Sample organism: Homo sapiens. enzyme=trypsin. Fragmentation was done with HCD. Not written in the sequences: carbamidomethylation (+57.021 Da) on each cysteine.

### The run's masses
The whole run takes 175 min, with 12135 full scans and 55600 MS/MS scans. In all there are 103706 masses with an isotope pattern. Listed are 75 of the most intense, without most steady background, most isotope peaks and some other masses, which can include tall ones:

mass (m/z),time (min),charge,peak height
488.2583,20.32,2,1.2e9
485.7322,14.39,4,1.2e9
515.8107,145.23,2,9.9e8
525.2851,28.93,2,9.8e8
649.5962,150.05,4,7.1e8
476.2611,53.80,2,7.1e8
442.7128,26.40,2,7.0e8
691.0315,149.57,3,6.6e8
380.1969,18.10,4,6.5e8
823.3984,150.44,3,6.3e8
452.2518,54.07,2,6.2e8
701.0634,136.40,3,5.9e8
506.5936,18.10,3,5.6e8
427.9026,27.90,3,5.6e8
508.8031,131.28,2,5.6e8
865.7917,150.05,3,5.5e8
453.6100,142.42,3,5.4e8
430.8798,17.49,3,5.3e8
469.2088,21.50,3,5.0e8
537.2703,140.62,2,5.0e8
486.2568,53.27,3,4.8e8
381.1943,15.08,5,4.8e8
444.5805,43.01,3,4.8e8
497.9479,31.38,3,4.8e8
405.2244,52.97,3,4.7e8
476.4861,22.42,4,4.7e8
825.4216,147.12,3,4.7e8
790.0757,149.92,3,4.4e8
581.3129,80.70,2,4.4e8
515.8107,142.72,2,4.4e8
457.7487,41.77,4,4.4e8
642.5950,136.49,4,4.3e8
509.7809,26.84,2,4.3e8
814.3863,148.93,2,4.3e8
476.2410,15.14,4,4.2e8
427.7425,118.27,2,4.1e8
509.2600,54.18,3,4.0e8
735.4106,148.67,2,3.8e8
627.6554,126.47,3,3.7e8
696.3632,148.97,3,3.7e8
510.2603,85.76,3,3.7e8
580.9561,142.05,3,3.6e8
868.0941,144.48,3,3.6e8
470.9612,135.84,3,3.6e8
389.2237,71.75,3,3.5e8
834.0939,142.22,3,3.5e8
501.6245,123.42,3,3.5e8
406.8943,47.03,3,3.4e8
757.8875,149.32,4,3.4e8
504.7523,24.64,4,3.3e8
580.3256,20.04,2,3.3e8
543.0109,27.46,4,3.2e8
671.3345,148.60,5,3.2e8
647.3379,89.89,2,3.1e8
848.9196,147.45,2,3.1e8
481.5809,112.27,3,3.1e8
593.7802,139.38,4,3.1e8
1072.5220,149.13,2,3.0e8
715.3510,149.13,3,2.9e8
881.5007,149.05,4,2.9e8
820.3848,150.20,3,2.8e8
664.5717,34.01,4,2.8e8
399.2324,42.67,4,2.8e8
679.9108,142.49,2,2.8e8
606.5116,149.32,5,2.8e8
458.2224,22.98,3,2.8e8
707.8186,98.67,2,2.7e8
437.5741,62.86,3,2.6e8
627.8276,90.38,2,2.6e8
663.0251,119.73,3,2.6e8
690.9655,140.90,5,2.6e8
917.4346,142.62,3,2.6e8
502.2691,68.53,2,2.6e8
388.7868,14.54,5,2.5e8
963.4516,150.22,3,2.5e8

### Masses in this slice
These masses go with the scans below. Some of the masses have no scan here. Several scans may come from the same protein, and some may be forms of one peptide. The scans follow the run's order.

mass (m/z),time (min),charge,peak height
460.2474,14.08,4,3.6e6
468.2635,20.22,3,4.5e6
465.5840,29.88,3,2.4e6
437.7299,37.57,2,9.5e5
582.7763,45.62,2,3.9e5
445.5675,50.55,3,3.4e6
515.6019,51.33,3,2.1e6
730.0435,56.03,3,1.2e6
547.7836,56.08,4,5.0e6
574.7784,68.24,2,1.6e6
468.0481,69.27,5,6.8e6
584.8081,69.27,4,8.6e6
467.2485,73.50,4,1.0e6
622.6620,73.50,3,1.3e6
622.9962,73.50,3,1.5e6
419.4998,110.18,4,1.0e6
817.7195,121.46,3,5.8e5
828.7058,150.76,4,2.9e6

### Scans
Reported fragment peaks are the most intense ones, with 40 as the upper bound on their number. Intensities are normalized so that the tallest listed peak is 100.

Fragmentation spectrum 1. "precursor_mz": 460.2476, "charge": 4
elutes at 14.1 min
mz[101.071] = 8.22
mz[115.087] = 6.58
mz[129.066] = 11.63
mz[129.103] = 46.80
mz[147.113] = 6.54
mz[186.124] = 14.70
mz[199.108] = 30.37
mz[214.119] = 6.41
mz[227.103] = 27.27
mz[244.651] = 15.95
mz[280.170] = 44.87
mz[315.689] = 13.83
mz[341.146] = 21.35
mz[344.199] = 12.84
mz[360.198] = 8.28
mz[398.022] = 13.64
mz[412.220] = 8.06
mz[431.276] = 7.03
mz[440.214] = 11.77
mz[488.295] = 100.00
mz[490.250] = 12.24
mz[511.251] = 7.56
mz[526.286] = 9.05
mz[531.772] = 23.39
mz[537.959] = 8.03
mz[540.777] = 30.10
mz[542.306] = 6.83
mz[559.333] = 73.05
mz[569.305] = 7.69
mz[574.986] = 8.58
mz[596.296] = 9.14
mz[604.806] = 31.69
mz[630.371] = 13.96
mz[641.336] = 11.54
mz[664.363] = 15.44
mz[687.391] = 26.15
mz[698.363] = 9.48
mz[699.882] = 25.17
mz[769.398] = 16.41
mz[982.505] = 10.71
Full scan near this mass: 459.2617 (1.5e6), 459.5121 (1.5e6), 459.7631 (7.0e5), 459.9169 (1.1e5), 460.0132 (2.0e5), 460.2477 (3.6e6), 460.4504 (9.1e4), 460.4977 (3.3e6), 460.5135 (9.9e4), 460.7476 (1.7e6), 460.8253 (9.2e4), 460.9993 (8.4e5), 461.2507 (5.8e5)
Fragment ions: GA-CO internal 101.071; GA internal 129.066; y1-H2O 129.103; y1 147.113; y2-H2O 186.124; a2 199.108; NV internal 214.119; b2 227.103; y5++ 244.651; y6++ 280.170; y7++ 315.689; b3 341.146; y8++ 344.199; a4 412.220; y4 431.276; b4 440.214; y5 488.295; b10++ 490.250; b5 511.251; b11-H2O++ 531.772; y18+++ 537.959; b11++ 540.777; y6-NH3 542.306; y6 559.333; b13-NH3++ 596.296; b13++ 604.806; y7 630.371; y15++ 664.363; y8 687.391; y16++ 699.882
Peptide call: PENVAPRSGATAGAAGGR[+14.0157]GK 85%
From: T-complex protein 1 subunit delta (CCT4, P50991)

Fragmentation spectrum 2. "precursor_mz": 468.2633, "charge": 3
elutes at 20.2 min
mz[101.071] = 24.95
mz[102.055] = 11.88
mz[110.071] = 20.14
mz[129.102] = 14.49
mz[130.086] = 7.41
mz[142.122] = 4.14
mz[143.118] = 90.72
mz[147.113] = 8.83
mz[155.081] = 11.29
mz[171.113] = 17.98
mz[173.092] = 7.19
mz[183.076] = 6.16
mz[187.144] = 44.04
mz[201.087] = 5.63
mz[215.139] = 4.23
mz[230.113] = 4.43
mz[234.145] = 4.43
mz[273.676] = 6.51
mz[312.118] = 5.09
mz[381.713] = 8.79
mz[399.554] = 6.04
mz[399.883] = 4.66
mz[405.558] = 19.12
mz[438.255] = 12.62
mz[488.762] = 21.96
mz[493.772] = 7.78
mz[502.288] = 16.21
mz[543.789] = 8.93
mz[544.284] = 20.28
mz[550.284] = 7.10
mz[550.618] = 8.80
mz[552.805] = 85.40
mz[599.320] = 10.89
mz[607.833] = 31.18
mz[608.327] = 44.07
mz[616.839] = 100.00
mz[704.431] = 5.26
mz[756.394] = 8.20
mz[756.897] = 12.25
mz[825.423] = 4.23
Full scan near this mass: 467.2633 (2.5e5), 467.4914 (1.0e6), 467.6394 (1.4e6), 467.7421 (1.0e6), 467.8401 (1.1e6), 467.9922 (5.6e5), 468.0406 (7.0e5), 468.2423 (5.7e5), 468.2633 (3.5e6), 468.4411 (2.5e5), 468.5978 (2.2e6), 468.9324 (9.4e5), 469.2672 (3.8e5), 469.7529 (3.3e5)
Fragment ions: imm(Q) 101.071; imm(E) 102.055; y1-H2O 129.102; y1-NH3 130.086; a2 143.118; y1 147.113; b2 171.113; QT internal 230.113; y4++ 273.676; y6++ 381.713; y7++ 438.255; y8-NH3++ 493.772; y8++ 502.288; y9++ 552.805; y10-H2O++ 607.833; y10-NH3++ 608.327; y10++ 616.839
Peptide call: GLQTQLSESRRK 99%
From: EVI5-like protein (EVI5L, Q96CN4)

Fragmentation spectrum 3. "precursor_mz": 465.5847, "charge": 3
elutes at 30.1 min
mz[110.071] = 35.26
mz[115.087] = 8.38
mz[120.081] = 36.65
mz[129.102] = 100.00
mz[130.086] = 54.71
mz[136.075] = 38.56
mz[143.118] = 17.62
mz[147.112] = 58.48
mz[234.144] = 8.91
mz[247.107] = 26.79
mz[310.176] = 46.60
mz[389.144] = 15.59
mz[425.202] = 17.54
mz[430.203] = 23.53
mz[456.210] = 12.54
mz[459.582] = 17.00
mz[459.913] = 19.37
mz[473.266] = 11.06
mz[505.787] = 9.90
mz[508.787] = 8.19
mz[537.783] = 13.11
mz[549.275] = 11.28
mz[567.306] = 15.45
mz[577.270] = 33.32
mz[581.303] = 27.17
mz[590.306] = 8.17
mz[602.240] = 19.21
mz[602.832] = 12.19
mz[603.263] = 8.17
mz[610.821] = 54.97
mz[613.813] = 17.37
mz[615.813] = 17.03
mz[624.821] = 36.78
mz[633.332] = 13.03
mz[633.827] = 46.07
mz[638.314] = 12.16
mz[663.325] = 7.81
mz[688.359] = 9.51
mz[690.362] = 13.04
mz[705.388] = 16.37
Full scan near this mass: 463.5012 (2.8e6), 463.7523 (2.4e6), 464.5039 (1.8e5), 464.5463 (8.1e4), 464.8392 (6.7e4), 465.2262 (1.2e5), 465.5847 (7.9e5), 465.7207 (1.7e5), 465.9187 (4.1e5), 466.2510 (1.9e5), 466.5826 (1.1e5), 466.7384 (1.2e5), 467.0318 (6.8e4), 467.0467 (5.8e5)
Fragment ions: imm(F) 120.081; y1-H2O 129.102; y1-NH3 130.086; y1 147.112; y2 234.144; b4 430.203; parent-H2O+++ 459.582; parent-NH3+++ 459.913; b8++ 473.266; b9++ 537.783; a5 549.275; b5 577.270; b10++ 581.303; y11-H2O++ 610.821; b11-H2O++ 615.813; b11++ 624.821; y6-NH3 688.359; b6 690.362; y6 705.388
Peptide call: RDGTFLVRESSK 99%
From: Phosphatidylinositol 3-kinase regulatory subunit alpha (PIK3R1, P27986)

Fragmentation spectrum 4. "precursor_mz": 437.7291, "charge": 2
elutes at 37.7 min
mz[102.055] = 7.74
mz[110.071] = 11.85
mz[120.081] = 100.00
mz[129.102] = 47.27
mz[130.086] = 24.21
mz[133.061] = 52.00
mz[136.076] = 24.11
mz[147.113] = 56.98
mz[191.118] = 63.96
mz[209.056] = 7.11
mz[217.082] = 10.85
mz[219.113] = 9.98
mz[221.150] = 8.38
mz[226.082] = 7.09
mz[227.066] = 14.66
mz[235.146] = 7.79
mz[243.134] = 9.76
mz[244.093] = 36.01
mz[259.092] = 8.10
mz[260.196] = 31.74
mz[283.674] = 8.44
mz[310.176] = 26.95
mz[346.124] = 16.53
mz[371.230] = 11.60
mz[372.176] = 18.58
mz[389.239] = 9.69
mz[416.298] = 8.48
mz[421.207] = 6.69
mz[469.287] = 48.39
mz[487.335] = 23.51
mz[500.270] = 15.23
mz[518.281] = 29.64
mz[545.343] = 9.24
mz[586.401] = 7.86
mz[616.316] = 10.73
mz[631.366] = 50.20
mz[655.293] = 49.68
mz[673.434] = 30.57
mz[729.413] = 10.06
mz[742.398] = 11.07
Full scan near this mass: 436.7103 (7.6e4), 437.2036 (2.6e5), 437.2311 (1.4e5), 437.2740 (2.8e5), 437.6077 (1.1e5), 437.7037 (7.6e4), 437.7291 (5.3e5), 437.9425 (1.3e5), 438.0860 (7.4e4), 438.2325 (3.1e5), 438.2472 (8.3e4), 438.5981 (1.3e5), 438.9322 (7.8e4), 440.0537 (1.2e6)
Fragment ions: imm(E) 102.055; y1-H2O 129.102; y1-NH3 130.086; y1 147.113; b2-H2O 226.082; b2-NH3 227.066; b2 244.093; y2 260.196; y3-H2O 371.230; IEE internal 372.176; y3 389.239; y4-H2O 500.270; y4 518.281; y5 631.366; y6-NH3 742.398
Peptide call: DQIEELK 99%
From: EVI5-like protein (EVI5L, Q96CN4) (or a close relative)

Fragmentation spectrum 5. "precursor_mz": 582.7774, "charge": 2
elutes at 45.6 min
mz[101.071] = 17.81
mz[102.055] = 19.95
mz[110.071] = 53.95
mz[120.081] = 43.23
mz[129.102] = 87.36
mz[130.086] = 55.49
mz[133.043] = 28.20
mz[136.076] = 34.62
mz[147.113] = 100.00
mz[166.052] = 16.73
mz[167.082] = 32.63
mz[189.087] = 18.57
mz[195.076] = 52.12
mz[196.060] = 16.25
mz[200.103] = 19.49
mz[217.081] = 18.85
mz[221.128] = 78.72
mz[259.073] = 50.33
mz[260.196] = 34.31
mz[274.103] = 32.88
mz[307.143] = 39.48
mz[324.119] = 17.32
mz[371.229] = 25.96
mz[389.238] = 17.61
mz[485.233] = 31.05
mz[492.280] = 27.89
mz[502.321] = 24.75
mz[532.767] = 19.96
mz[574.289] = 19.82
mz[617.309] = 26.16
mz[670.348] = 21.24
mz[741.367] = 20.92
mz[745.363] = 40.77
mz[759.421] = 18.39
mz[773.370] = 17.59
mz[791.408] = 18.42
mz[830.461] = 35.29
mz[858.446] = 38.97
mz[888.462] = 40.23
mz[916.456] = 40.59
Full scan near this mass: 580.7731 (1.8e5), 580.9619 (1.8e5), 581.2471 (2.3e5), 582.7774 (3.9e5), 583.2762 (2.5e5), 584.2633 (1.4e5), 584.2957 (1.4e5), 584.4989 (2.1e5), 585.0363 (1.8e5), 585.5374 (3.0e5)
Fragment ions: imm(Q) 101.071; a1 102.055; y1-H2O 129.102; y1-NH3 130.086; y1 147.113; b2-H2O 259.073; y2 260.196; y3-H2O 371.229; y3 389.238; y4 502.321; y6 759.421; y7 888.462
Peptide call: EM[+15.9949]EEQIEIK 99%
From: EVI5-like protein (EVI5L, Q96CN4)

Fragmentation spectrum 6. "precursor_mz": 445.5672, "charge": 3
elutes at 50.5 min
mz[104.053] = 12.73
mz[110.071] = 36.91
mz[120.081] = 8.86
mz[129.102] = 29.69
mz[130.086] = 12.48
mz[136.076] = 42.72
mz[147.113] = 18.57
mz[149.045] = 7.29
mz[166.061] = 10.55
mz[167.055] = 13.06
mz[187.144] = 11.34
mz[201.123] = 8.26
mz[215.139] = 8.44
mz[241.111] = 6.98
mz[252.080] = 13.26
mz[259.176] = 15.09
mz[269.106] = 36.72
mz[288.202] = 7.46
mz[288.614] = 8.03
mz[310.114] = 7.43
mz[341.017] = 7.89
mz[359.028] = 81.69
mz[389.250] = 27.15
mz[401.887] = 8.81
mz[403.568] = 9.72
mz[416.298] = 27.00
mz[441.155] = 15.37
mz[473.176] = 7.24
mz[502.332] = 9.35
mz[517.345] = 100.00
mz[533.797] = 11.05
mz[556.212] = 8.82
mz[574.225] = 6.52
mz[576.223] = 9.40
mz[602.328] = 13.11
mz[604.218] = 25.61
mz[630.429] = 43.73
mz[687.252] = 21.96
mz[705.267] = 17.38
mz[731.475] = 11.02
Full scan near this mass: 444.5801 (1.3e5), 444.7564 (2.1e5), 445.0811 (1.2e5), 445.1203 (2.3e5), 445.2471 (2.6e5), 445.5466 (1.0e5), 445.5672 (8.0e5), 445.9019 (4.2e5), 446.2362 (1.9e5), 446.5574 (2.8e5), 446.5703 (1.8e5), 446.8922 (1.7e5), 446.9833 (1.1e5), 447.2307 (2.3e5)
Fragment ions: imm(M) 104.053; imm(H) 110.071; y1-H2O 129.102; y1-NH3 130.086; imm(Y) 136.076; y1 147.113; TL-CO internal 187.144; TL internal 215.139; a2 241.111; y4++ 259.176; b2 269.106; HGD internal 310.114; y10+++ 401.887; y3 416.298; b4 441.155; HGDY internal 473.176; y4 517.345; y9++ 533.797; a5 576.223; y10++ 602.328; b5 604.218; y5 630.429; b6-H2O 687.252; b6 705.267; y6 731.475
Peptide call: MHGDYTLTLRK 99%
From: Phosphatidylinositol 3-kinase regulatory subunit alpha (PIK3R1, P27986)

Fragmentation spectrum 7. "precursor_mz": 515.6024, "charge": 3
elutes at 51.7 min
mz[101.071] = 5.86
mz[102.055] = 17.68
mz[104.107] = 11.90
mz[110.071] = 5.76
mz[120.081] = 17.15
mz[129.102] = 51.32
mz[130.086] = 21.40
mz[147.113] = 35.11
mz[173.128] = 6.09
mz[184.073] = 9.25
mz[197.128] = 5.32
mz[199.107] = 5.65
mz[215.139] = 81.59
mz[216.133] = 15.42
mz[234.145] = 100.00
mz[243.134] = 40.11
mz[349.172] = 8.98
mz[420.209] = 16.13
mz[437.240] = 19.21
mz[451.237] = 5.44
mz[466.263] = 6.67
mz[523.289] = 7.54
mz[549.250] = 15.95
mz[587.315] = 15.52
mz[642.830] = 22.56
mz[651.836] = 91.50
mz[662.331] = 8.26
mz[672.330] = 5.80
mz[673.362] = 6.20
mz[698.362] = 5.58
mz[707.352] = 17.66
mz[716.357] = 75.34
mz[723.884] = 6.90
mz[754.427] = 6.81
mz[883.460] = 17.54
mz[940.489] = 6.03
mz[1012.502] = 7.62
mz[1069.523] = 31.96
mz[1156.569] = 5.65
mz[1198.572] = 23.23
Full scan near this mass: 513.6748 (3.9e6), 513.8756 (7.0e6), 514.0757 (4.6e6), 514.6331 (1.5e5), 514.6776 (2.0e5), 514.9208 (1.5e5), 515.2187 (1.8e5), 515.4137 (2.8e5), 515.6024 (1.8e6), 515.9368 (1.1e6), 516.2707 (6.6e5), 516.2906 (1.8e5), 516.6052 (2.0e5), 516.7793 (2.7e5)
Fragment ions: imm(Q) 101.071; imm(E) 102.055; y1-H2O 129.102; y1-NH3 130.086; y1 147.113; a2 215.139; y2-H2O 216.133; y2 234.145; b2 243.134; y3 349.172; y4 420.209; y8++ 466.263; y9++ 523.289; y5 549.250; y10++ 587.315; y11-H2O++ 642.830; y11++ 651.836; y6 662.331; y12-H2O++ 707.352; y12++ 716.357; b7 883.460
Peptide call: LEEQNRLLEADSK 99%
From: EVI5-like protein (EVI5L, Q96CN4)

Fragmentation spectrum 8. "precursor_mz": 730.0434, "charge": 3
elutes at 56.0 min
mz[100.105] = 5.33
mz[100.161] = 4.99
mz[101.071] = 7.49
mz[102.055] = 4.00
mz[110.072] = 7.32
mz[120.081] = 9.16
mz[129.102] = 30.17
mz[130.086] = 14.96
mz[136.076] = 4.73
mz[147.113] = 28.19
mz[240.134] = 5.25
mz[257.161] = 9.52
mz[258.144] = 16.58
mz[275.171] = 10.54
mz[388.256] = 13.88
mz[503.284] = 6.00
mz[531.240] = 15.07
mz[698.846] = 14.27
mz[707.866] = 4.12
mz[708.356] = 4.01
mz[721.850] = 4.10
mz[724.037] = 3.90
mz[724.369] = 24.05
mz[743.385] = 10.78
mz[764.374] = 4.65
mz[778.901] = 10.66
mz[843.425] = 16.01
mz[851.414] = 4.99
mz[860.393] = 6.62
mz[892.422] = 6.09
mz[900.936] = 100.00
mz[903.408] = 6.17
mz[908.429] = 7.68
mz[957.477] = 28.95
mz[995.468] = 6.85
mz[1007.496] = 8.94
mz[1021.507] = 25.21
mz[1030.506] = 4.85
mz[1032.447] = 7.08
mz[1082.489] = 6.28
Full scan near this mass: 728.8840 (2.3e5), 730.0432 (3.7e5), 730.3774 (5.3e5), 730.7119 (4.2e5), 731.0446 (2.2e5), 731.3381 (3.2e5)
Fragment ions: imm(Q) 101.071; imm(E) 102.055; y1-H2O 129.102; y1-NH3 130.086; y1 147.113; y2-H2O 257.161; y2-NH3 258.144; y2 275.171; y3 388.256; y4 503.284; b12++ 707.866; parent-H2O+++ 724.037; parent-NH3+++ 724.369; b13++ 743.385; b14++ 778.901; b15++ 843.425; y15-NH3++ 851.414; b16-NH3++ 892.422; b16++ 900.936; b17++ 957.477; y18-H2O++ 1007.496; b18++ 1021.507
Peptide call: RELAVVRQQCSSAAEDLQK 90%
From: EVI5-like protein (EVI5L, Q96CN4)

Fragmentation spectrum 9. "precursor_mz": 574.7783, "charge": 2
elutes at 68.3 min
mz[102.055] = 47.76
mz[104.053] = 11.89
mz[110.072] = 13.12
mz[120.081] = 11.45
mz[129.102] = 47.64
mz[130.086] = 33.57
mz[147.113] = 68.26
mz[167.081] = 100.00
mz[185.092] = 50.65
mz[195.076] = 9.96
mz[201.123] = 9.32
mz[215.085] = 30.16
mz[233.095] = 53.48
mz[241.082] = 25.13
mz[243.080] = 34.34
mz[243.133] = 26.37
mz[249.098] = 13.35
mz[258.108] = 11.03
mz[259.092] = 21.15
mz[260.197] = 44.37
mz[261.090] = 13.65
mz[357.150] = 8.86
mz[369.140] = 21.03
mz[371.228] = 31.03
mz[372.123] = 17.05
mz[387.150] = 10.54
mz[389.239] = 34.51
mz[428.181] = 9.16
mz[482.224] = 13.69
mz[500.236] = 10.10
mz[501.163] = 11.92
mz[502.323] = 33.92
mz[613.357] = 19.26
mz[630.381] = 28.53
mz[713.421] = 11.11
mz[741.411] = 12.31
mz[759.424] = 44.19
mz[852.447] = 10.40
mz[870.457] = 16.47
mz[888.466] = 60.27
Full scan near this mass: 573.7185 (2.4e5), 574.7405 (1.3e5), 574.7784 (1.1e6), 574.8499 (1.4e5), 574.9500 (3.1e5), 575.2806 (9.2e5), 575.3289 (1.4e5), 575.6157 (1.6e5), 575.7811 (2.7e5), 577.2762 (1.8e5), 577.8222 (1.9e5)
Against scan 5, this peptide measures about 16.00 Da lighter. The peaks in common include scan 5's y1, y2, y3, y4, y6 and y7.
Fragment ions: a1 102.055; imm(M) 104.053; y1-H2O 129.102; y1-NH3 130.086; y1 147.113; a2 233.095; EE-H2O internal 241.082; b2-H2O 243.080; IE internal 243.133; EQ internal 258.108; EE internal 259.092; y2 260.197; b2 261.090; EEQ-H2O internal 369.140; y3-H2O 371.228; b3-H2O 372.123; EEQ internal 387.150; y3 389.239; EEQI internal 500.236; b4-H2O 501.163; y4 502.323; y5-NH3 613.357; y5 630.381; y6-H2O 741.411; y6 759.424; y7-H2O 870.457; y7 888.466
Peptide call: EMEEQIEIK 99%
From: EVI5-like protein (EVI5L, Q96CN4)

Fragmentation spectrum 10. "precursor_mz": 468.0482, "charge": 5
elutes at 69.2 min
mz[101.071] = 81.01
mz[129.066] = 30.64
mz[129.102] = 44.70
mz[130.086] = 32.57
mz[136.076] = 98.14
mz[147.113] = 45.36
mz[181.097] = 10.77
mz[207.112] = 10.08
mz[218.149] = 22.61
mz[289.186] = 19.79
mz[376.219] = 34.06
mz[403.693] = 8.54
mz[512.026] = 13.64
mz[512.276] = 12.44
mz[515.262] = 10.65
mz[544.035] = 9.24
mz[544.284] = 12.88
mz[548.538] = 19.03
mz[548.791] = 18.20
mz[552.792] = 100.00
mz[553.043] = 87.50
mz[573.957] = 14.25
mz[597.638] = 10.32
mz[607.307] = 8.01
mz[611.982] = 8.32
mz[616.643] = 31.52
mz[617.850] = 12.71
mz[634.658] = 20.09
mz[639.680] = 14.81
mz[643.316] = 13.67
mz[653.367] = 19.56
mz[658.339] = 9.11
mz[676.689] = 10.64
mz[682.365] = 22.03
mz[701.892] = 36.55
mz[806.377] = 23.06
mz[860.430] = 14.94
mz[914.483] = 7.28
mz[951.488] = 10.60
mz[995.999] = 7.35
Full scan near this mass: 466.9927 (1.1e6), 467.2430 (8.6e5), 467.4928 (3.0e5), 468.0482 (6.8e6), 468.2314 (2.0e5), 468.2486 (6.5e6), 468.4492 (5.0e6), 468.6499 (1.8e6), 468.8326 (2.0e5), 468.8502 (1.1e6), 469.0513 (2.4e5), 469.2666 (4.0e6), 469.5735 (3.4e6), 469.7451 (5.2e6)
Fragment ions: a2 101.071; b2 129.066; y1-H2O 129.102; y1-NH3 130.086; imm(Y) 136.076; y1 147.113; y2 218.149; y3 289.186; y4 376.219; b16+++ 616.643; y11++ 617.850; y17+++ 639.680; y12++ 653.367; y18+++ 682.365; y13++ 701.892
Peptide call: GAYQDRDKPAQIRFSNISAAK 99%
From: T-complex protein 1 subunit delta (CCT4, P50991)

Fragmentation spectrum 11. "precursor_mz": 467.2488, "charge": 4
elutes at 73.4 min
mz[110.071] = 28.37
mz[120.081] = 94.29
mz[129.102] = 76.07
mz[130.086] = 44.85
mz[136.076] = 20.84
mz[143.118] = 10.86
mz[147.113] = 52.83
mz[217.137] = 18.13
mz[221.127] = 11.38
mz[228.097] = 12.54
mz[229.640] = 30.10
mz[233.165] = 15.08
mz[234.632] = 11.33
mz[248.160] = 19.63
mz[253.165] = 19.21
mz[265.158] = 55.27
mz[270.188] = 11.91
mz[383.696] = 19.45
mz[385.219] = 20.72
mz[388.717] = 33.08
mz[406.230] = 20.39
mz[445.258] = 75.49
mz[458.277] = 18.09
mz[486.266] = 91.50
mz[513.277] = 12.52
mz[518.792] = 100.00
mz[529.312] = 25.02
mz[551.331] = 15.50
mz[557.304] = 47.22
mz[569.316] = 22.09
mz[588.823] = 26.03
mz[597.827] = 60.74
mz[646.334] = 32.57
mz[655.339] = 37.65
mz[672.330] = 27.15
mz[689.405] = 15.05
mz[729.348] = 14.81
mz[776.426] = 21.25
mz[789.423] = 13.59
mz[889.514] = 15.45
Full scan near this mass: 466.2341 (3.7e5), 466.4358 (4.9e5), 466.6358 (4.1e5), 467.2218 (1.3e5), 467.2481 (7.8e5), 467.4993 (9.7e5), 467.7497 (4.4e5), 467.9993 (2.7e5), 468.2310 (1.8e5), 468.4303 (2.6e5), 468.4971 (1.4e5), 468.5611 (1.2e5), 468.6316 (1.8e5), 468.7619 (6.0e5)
Fragment ions: imm(F) 120.081; y1-H2O 129.102; y1-NH3 130.086; y1 147.113; b4-H2O++ 234.632; y2 248.160; b2-NH3 253.165; b3 385.219; y7++ 388.717; y4 406.230; y8++ 445.258; b4 486.266; y9++ 518.792; a5 529.312; b5 557.304; y10++ 569.316; y11-H2O++ 588.823; y11++ 597.827; y12-H2O++ 646.334; y12++ 655.339; b6 672.330; b7 729.348; y7 776.426; y8 889.514
Peptide call: LRDTADGTFLVRDASTK 99%
From: Phosphatidylinositol 3-kinase regulatory subunit alpha (PIK3R1, P27986)

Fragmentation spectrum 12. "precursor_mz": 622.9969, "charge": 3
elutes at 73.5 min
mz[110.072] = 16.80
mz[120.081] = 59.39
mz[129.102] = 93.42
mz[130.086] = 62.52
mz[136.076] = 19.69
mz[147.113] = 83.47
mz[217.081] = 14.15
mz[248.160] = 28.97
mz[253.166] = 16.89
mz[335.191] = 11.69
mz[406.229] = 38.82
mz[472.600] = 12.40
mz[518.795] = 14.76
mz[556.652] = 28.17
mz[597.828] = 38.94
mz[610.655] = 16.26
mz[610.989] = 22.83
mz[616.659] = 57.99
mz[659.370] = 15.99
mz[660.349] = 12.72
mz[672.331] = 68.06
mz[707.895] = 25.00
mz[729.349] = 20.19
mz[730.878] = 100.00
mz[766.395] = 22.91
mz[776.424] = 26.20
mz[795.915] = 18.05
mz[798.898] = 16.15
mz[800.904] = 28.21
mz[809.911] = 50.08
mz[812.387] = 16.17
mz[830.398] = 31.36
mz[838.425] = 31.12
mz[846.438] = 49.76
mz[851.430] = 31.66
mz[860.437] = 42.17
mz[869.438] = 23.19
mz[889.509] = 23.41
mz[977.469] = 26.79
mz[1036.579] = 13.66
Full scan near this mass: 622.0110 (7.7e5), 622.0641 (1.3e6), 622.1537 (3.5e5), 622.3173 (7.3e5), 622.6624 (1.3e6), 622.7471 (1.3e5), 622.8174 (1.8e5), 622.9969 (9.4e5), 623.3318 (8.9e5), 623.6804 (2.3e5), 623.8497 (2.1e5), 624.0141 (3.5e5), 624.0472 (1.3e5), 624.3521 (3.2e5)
Fragment ions: imm(F) 120.081; y1-H2O 129.102; y1-NH3 130.086; y1 147.113; DT internal 217.081; y2 248.160; b2-NH3 253.166; y3 335.191; y4 406.229; y9++ 518.795; y11++ 597.828; parent-H2O+++ 616.659; b6 672.331; b7 729.349; b13++ 730.878; b14++ 766.395; y7 776.424; y15++ 798.898; b15-H2O++ 800.904; b15++ 809.911; b8-H2O 812.387; b8 830.398; b16-H2O++ 851.430; b16++ 860.437; y8 889.509; b9 977.469; y9 1036.579
Peptide call: LRDTADGTFLVRDASTK selected as M+1 99%
From: Phosphatidylinositol 3-kinase regulatory subunit alpha (PIK3R1, P27986)

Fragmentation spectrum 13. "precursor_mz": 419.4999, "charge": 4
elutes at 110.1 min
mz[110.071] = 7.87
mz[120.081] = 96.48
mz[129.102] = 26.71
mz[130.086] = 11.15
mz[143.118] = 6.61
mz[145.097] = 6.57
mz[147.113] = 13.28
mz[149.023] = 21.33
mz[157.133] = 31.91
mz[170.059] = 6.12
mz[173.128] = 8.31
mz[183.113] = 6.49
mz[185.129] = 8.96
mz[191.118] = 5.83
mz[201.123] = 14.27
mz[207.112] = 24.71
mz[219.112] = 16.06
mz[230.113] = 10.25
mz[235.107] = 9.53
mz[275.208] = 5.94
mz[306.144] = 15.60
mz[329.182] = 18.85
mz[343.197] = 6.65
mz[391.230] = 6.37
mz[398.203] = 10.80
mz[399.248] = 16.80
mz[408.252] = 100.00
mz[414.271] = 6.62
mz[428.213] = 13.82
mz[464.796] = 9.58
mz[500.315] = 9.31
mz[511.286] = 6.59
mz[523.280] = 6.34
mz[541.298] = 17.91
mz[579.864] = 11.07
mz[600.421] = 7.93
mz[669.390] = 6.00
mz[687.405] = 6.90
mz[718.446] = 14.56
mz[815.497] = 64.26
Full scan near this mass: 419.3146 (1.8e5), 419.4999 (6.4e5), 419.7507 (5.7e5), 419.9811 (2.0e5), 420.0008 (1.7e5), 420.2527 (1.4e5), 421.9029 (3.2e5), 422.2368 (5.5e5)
Fragment ions: imm(F) 120.081; y1-H2O 129.102; y1-NH3 130.086; y1 147.113; AI-CO internal 157.133; a2 173.128; b2-H2O 183.113; AI internal 185.129; FA-CO internal 191.118; b2 201.123; SF-CO internal 207.112; FA internal 219.112; TAG internal 230.113; SF internal 235.107; y2 275.208; SFA internal 306.144; b4 329.182; TAGI internal 343.197; y7-H2O++ 399.248; y7++ 408.252; PSDK internal 428.213; y8++ 464.796; y9++ 500.315; b6-H2O 511.286; PSDKI internal 541.298; PSDKIK internal 669.390; y6 718.446; y7 815.497
Peptide call: VTAGISFAIPSDKIKK 99%
From: Serine protease HTRA1 (HTRA1, Q92743)

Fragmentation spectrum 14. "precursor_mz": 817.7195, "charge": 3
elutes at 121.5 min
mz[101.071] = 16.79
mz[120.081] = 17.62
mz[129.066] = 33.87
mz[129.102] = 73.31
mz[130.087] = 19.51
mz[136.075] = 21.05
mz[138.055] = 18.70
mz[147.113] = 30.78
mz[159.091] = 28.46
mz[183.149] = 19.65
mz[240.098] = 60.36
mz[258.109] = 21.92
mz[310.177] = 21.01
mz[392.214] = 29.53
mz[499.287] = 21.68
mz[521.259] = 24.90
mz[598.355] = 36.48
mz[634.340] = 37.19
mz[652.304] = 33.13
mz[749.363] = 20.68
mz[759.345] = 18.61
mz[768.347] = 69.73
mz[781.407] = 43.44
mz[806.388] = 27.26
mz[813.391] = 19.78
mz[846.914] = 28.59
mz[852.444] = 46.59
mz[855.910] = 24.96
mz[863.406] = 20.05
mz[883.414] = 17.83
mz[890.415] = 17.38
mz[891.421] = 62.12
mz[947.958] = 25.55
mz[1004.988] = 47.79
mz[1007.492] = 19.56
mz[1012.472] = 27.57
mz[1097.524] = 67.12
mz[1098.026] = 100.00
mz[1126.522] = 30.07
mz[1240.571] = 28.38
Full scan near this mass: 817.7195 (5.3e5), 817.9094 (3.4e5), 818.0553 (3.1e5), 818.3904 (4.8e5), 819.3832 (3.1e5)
Fragment ions: imm(Q) 101.071; imm(F) 120.081; y1-H2O 129.102; y1-NH3 130.087; y1 147.113; imm(W) 159.091; b2-H2O 240.098; b2 258.109; y4 392.214; y5 521.259; y6 634.340; b6-H2O 652.304; y7 781.407; y8 852.444; y14++ 855.910; y15++ 891.421; y16++ 947.958; y17++ 1004.988; b9-H2O 1007.492; y9 1012.472; y19++ 1097.524; y19++ iso1 1098.026; y10 1126.522; y11 1240.571
Peptide call: EQGQNLARQWNNCAFLESSAK 99%
From: Ras-related protein Rap-1b (RAP1B, P61224) (or a close relative)

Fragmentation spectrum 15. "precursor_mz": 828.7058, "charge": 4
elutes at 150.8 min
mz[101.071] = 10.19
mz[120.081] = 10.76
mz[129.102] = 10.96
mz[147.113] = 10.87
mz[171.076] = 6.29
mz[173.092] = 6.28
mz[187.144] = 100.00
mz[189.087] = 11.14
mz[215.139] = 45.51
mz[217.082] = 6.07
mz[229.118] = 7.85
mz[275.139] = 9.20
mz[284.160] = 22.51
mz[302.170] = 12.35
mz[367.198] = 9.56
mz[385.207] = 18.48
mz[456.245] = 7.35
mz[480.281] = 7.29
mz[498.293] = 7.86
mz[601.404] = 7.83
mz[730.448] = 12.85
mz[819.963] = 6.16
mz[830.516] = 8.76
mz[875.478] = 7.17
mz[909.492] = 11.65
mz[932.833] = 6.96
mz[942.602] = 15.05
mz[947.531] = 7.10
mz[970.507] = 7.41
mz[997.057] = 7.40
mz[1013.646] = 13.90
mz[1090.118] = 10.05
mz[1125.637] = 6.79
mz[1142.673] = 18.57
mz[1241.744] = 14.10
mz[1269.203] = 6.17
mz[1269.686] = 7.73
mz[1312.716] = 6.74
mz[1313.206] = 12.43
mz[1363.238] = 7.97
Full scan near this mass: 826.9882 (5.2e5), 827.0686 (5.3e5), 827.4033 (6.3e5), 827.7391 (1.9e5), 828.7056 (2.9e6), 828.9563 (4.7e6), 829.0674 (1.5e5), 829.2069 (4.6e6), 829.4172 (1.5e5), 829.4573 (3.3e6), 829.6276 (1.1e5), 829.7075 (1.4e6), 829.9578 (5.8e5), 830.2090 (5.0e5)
Fragment ions: y1-H2O 129.102; y1 147.113; ST-H2O internal 171.076; AT internal 173.092; a2 187.144; ST internal 189.087; b2 215.139; TD internal 217.082; DL internal 229.118; b3-H2O 284.160; b3 302.170; b4-H2O 385.207; IVEN internal 456.245; b5-H2O 498.293; y5 601.404; y6 730.448; y25+++ 875.478; y27+++ 932.833; y8 942.602; y17++ 947.531; y18++ 997.057; y9 1013.646; y20++ 1090.118; y21++ 1125.637; y10 1142.673; y11 1241.744; y24++ 1269.203; y25++ 1312.716; y25++ iso1 1313.206; y26++ 1363.238
Peptide call: TLSTIATSTDAASVVHSTDLVVEAIVENLKVK 99%
From: Hydroxyacyl-coenzyme A dehydrogenase, mitochondrial (HADH, Q16836)

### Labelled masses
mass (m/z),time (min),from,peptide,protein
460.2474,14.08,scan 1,PENVAPRSGATAGAAGGR[+14.0157]GK,CCT4
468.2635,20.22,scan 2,GLQTQLSESRRK,EVI5L
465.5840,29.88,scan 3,RDGTFLVRESSK,PIK3R1
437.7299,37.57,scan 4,DQIEELK,EVI5L (or a close relative)
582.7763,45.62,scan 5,EM[+15.9949]EEQIEIK,EVI5L
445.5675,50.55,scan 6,MHGDYTLTLRK,PIK3R1
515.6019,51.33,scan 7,LEEQNRLLEADSK,EVI5L
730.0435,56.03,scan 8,RELAVVRQQCSSAAEDLQK,EVI5L
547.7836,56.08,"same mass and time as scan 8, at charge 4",RELAVVRQQCSSAAEDLQK,EVI5L
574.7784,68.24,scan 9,EMEEQIEIK,EVI5L
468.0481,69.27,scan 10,GAYQDRDKPAQIRFSNISAAK,CCT4
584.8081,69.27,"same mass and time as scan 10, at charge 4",GAYQDRDKPAQIRFSNISAAK,CCT4
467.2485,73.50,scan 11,LRDTADGTFLVRDASTK,PIK3R1
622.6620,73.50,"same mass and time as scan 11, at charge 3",LRDTADGTFLVRDASTK,PIK3R1
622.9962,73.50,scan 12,LRDTADGTFLVRDASTK selected as M+1,PIK3R1
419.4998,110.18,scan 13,VTAGISFAIPSDKIKK,HTRA1
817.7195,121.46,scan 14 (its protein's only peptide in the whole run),EQGQNLARQWNNCAFLESSAK,RAP1B (or a close relative) (rests on one peptide)
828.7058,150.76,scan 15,TLSTIATSTDAASVVHSTDLVVEAIVENLKVK,HADH

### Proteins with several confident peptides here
- Scans 1 and 10: 2 peptides of T-complex protein 1 subunit delta (CCT4, P50991). These scans cover residues 2-42 of its 539 residues.
- Scans 2, 4, 5, 7, 8 and 9: 5 peptides of EVI5-like protein (EVI5L, Q96CN4). These scans cover residues 41-53, 374-382, 417-435, 620-631 and 694-700 of its 794 residues. 1 of the peptides could also come from a close relative.
- Scans 3, 6, 11 and 12: 3 peptides of Phosphatidylinositol 3-kinase regulatory subunit alpha (PIK3R1, P27986). These scans cover residues 347-374 and 642-653 of its 724 residues.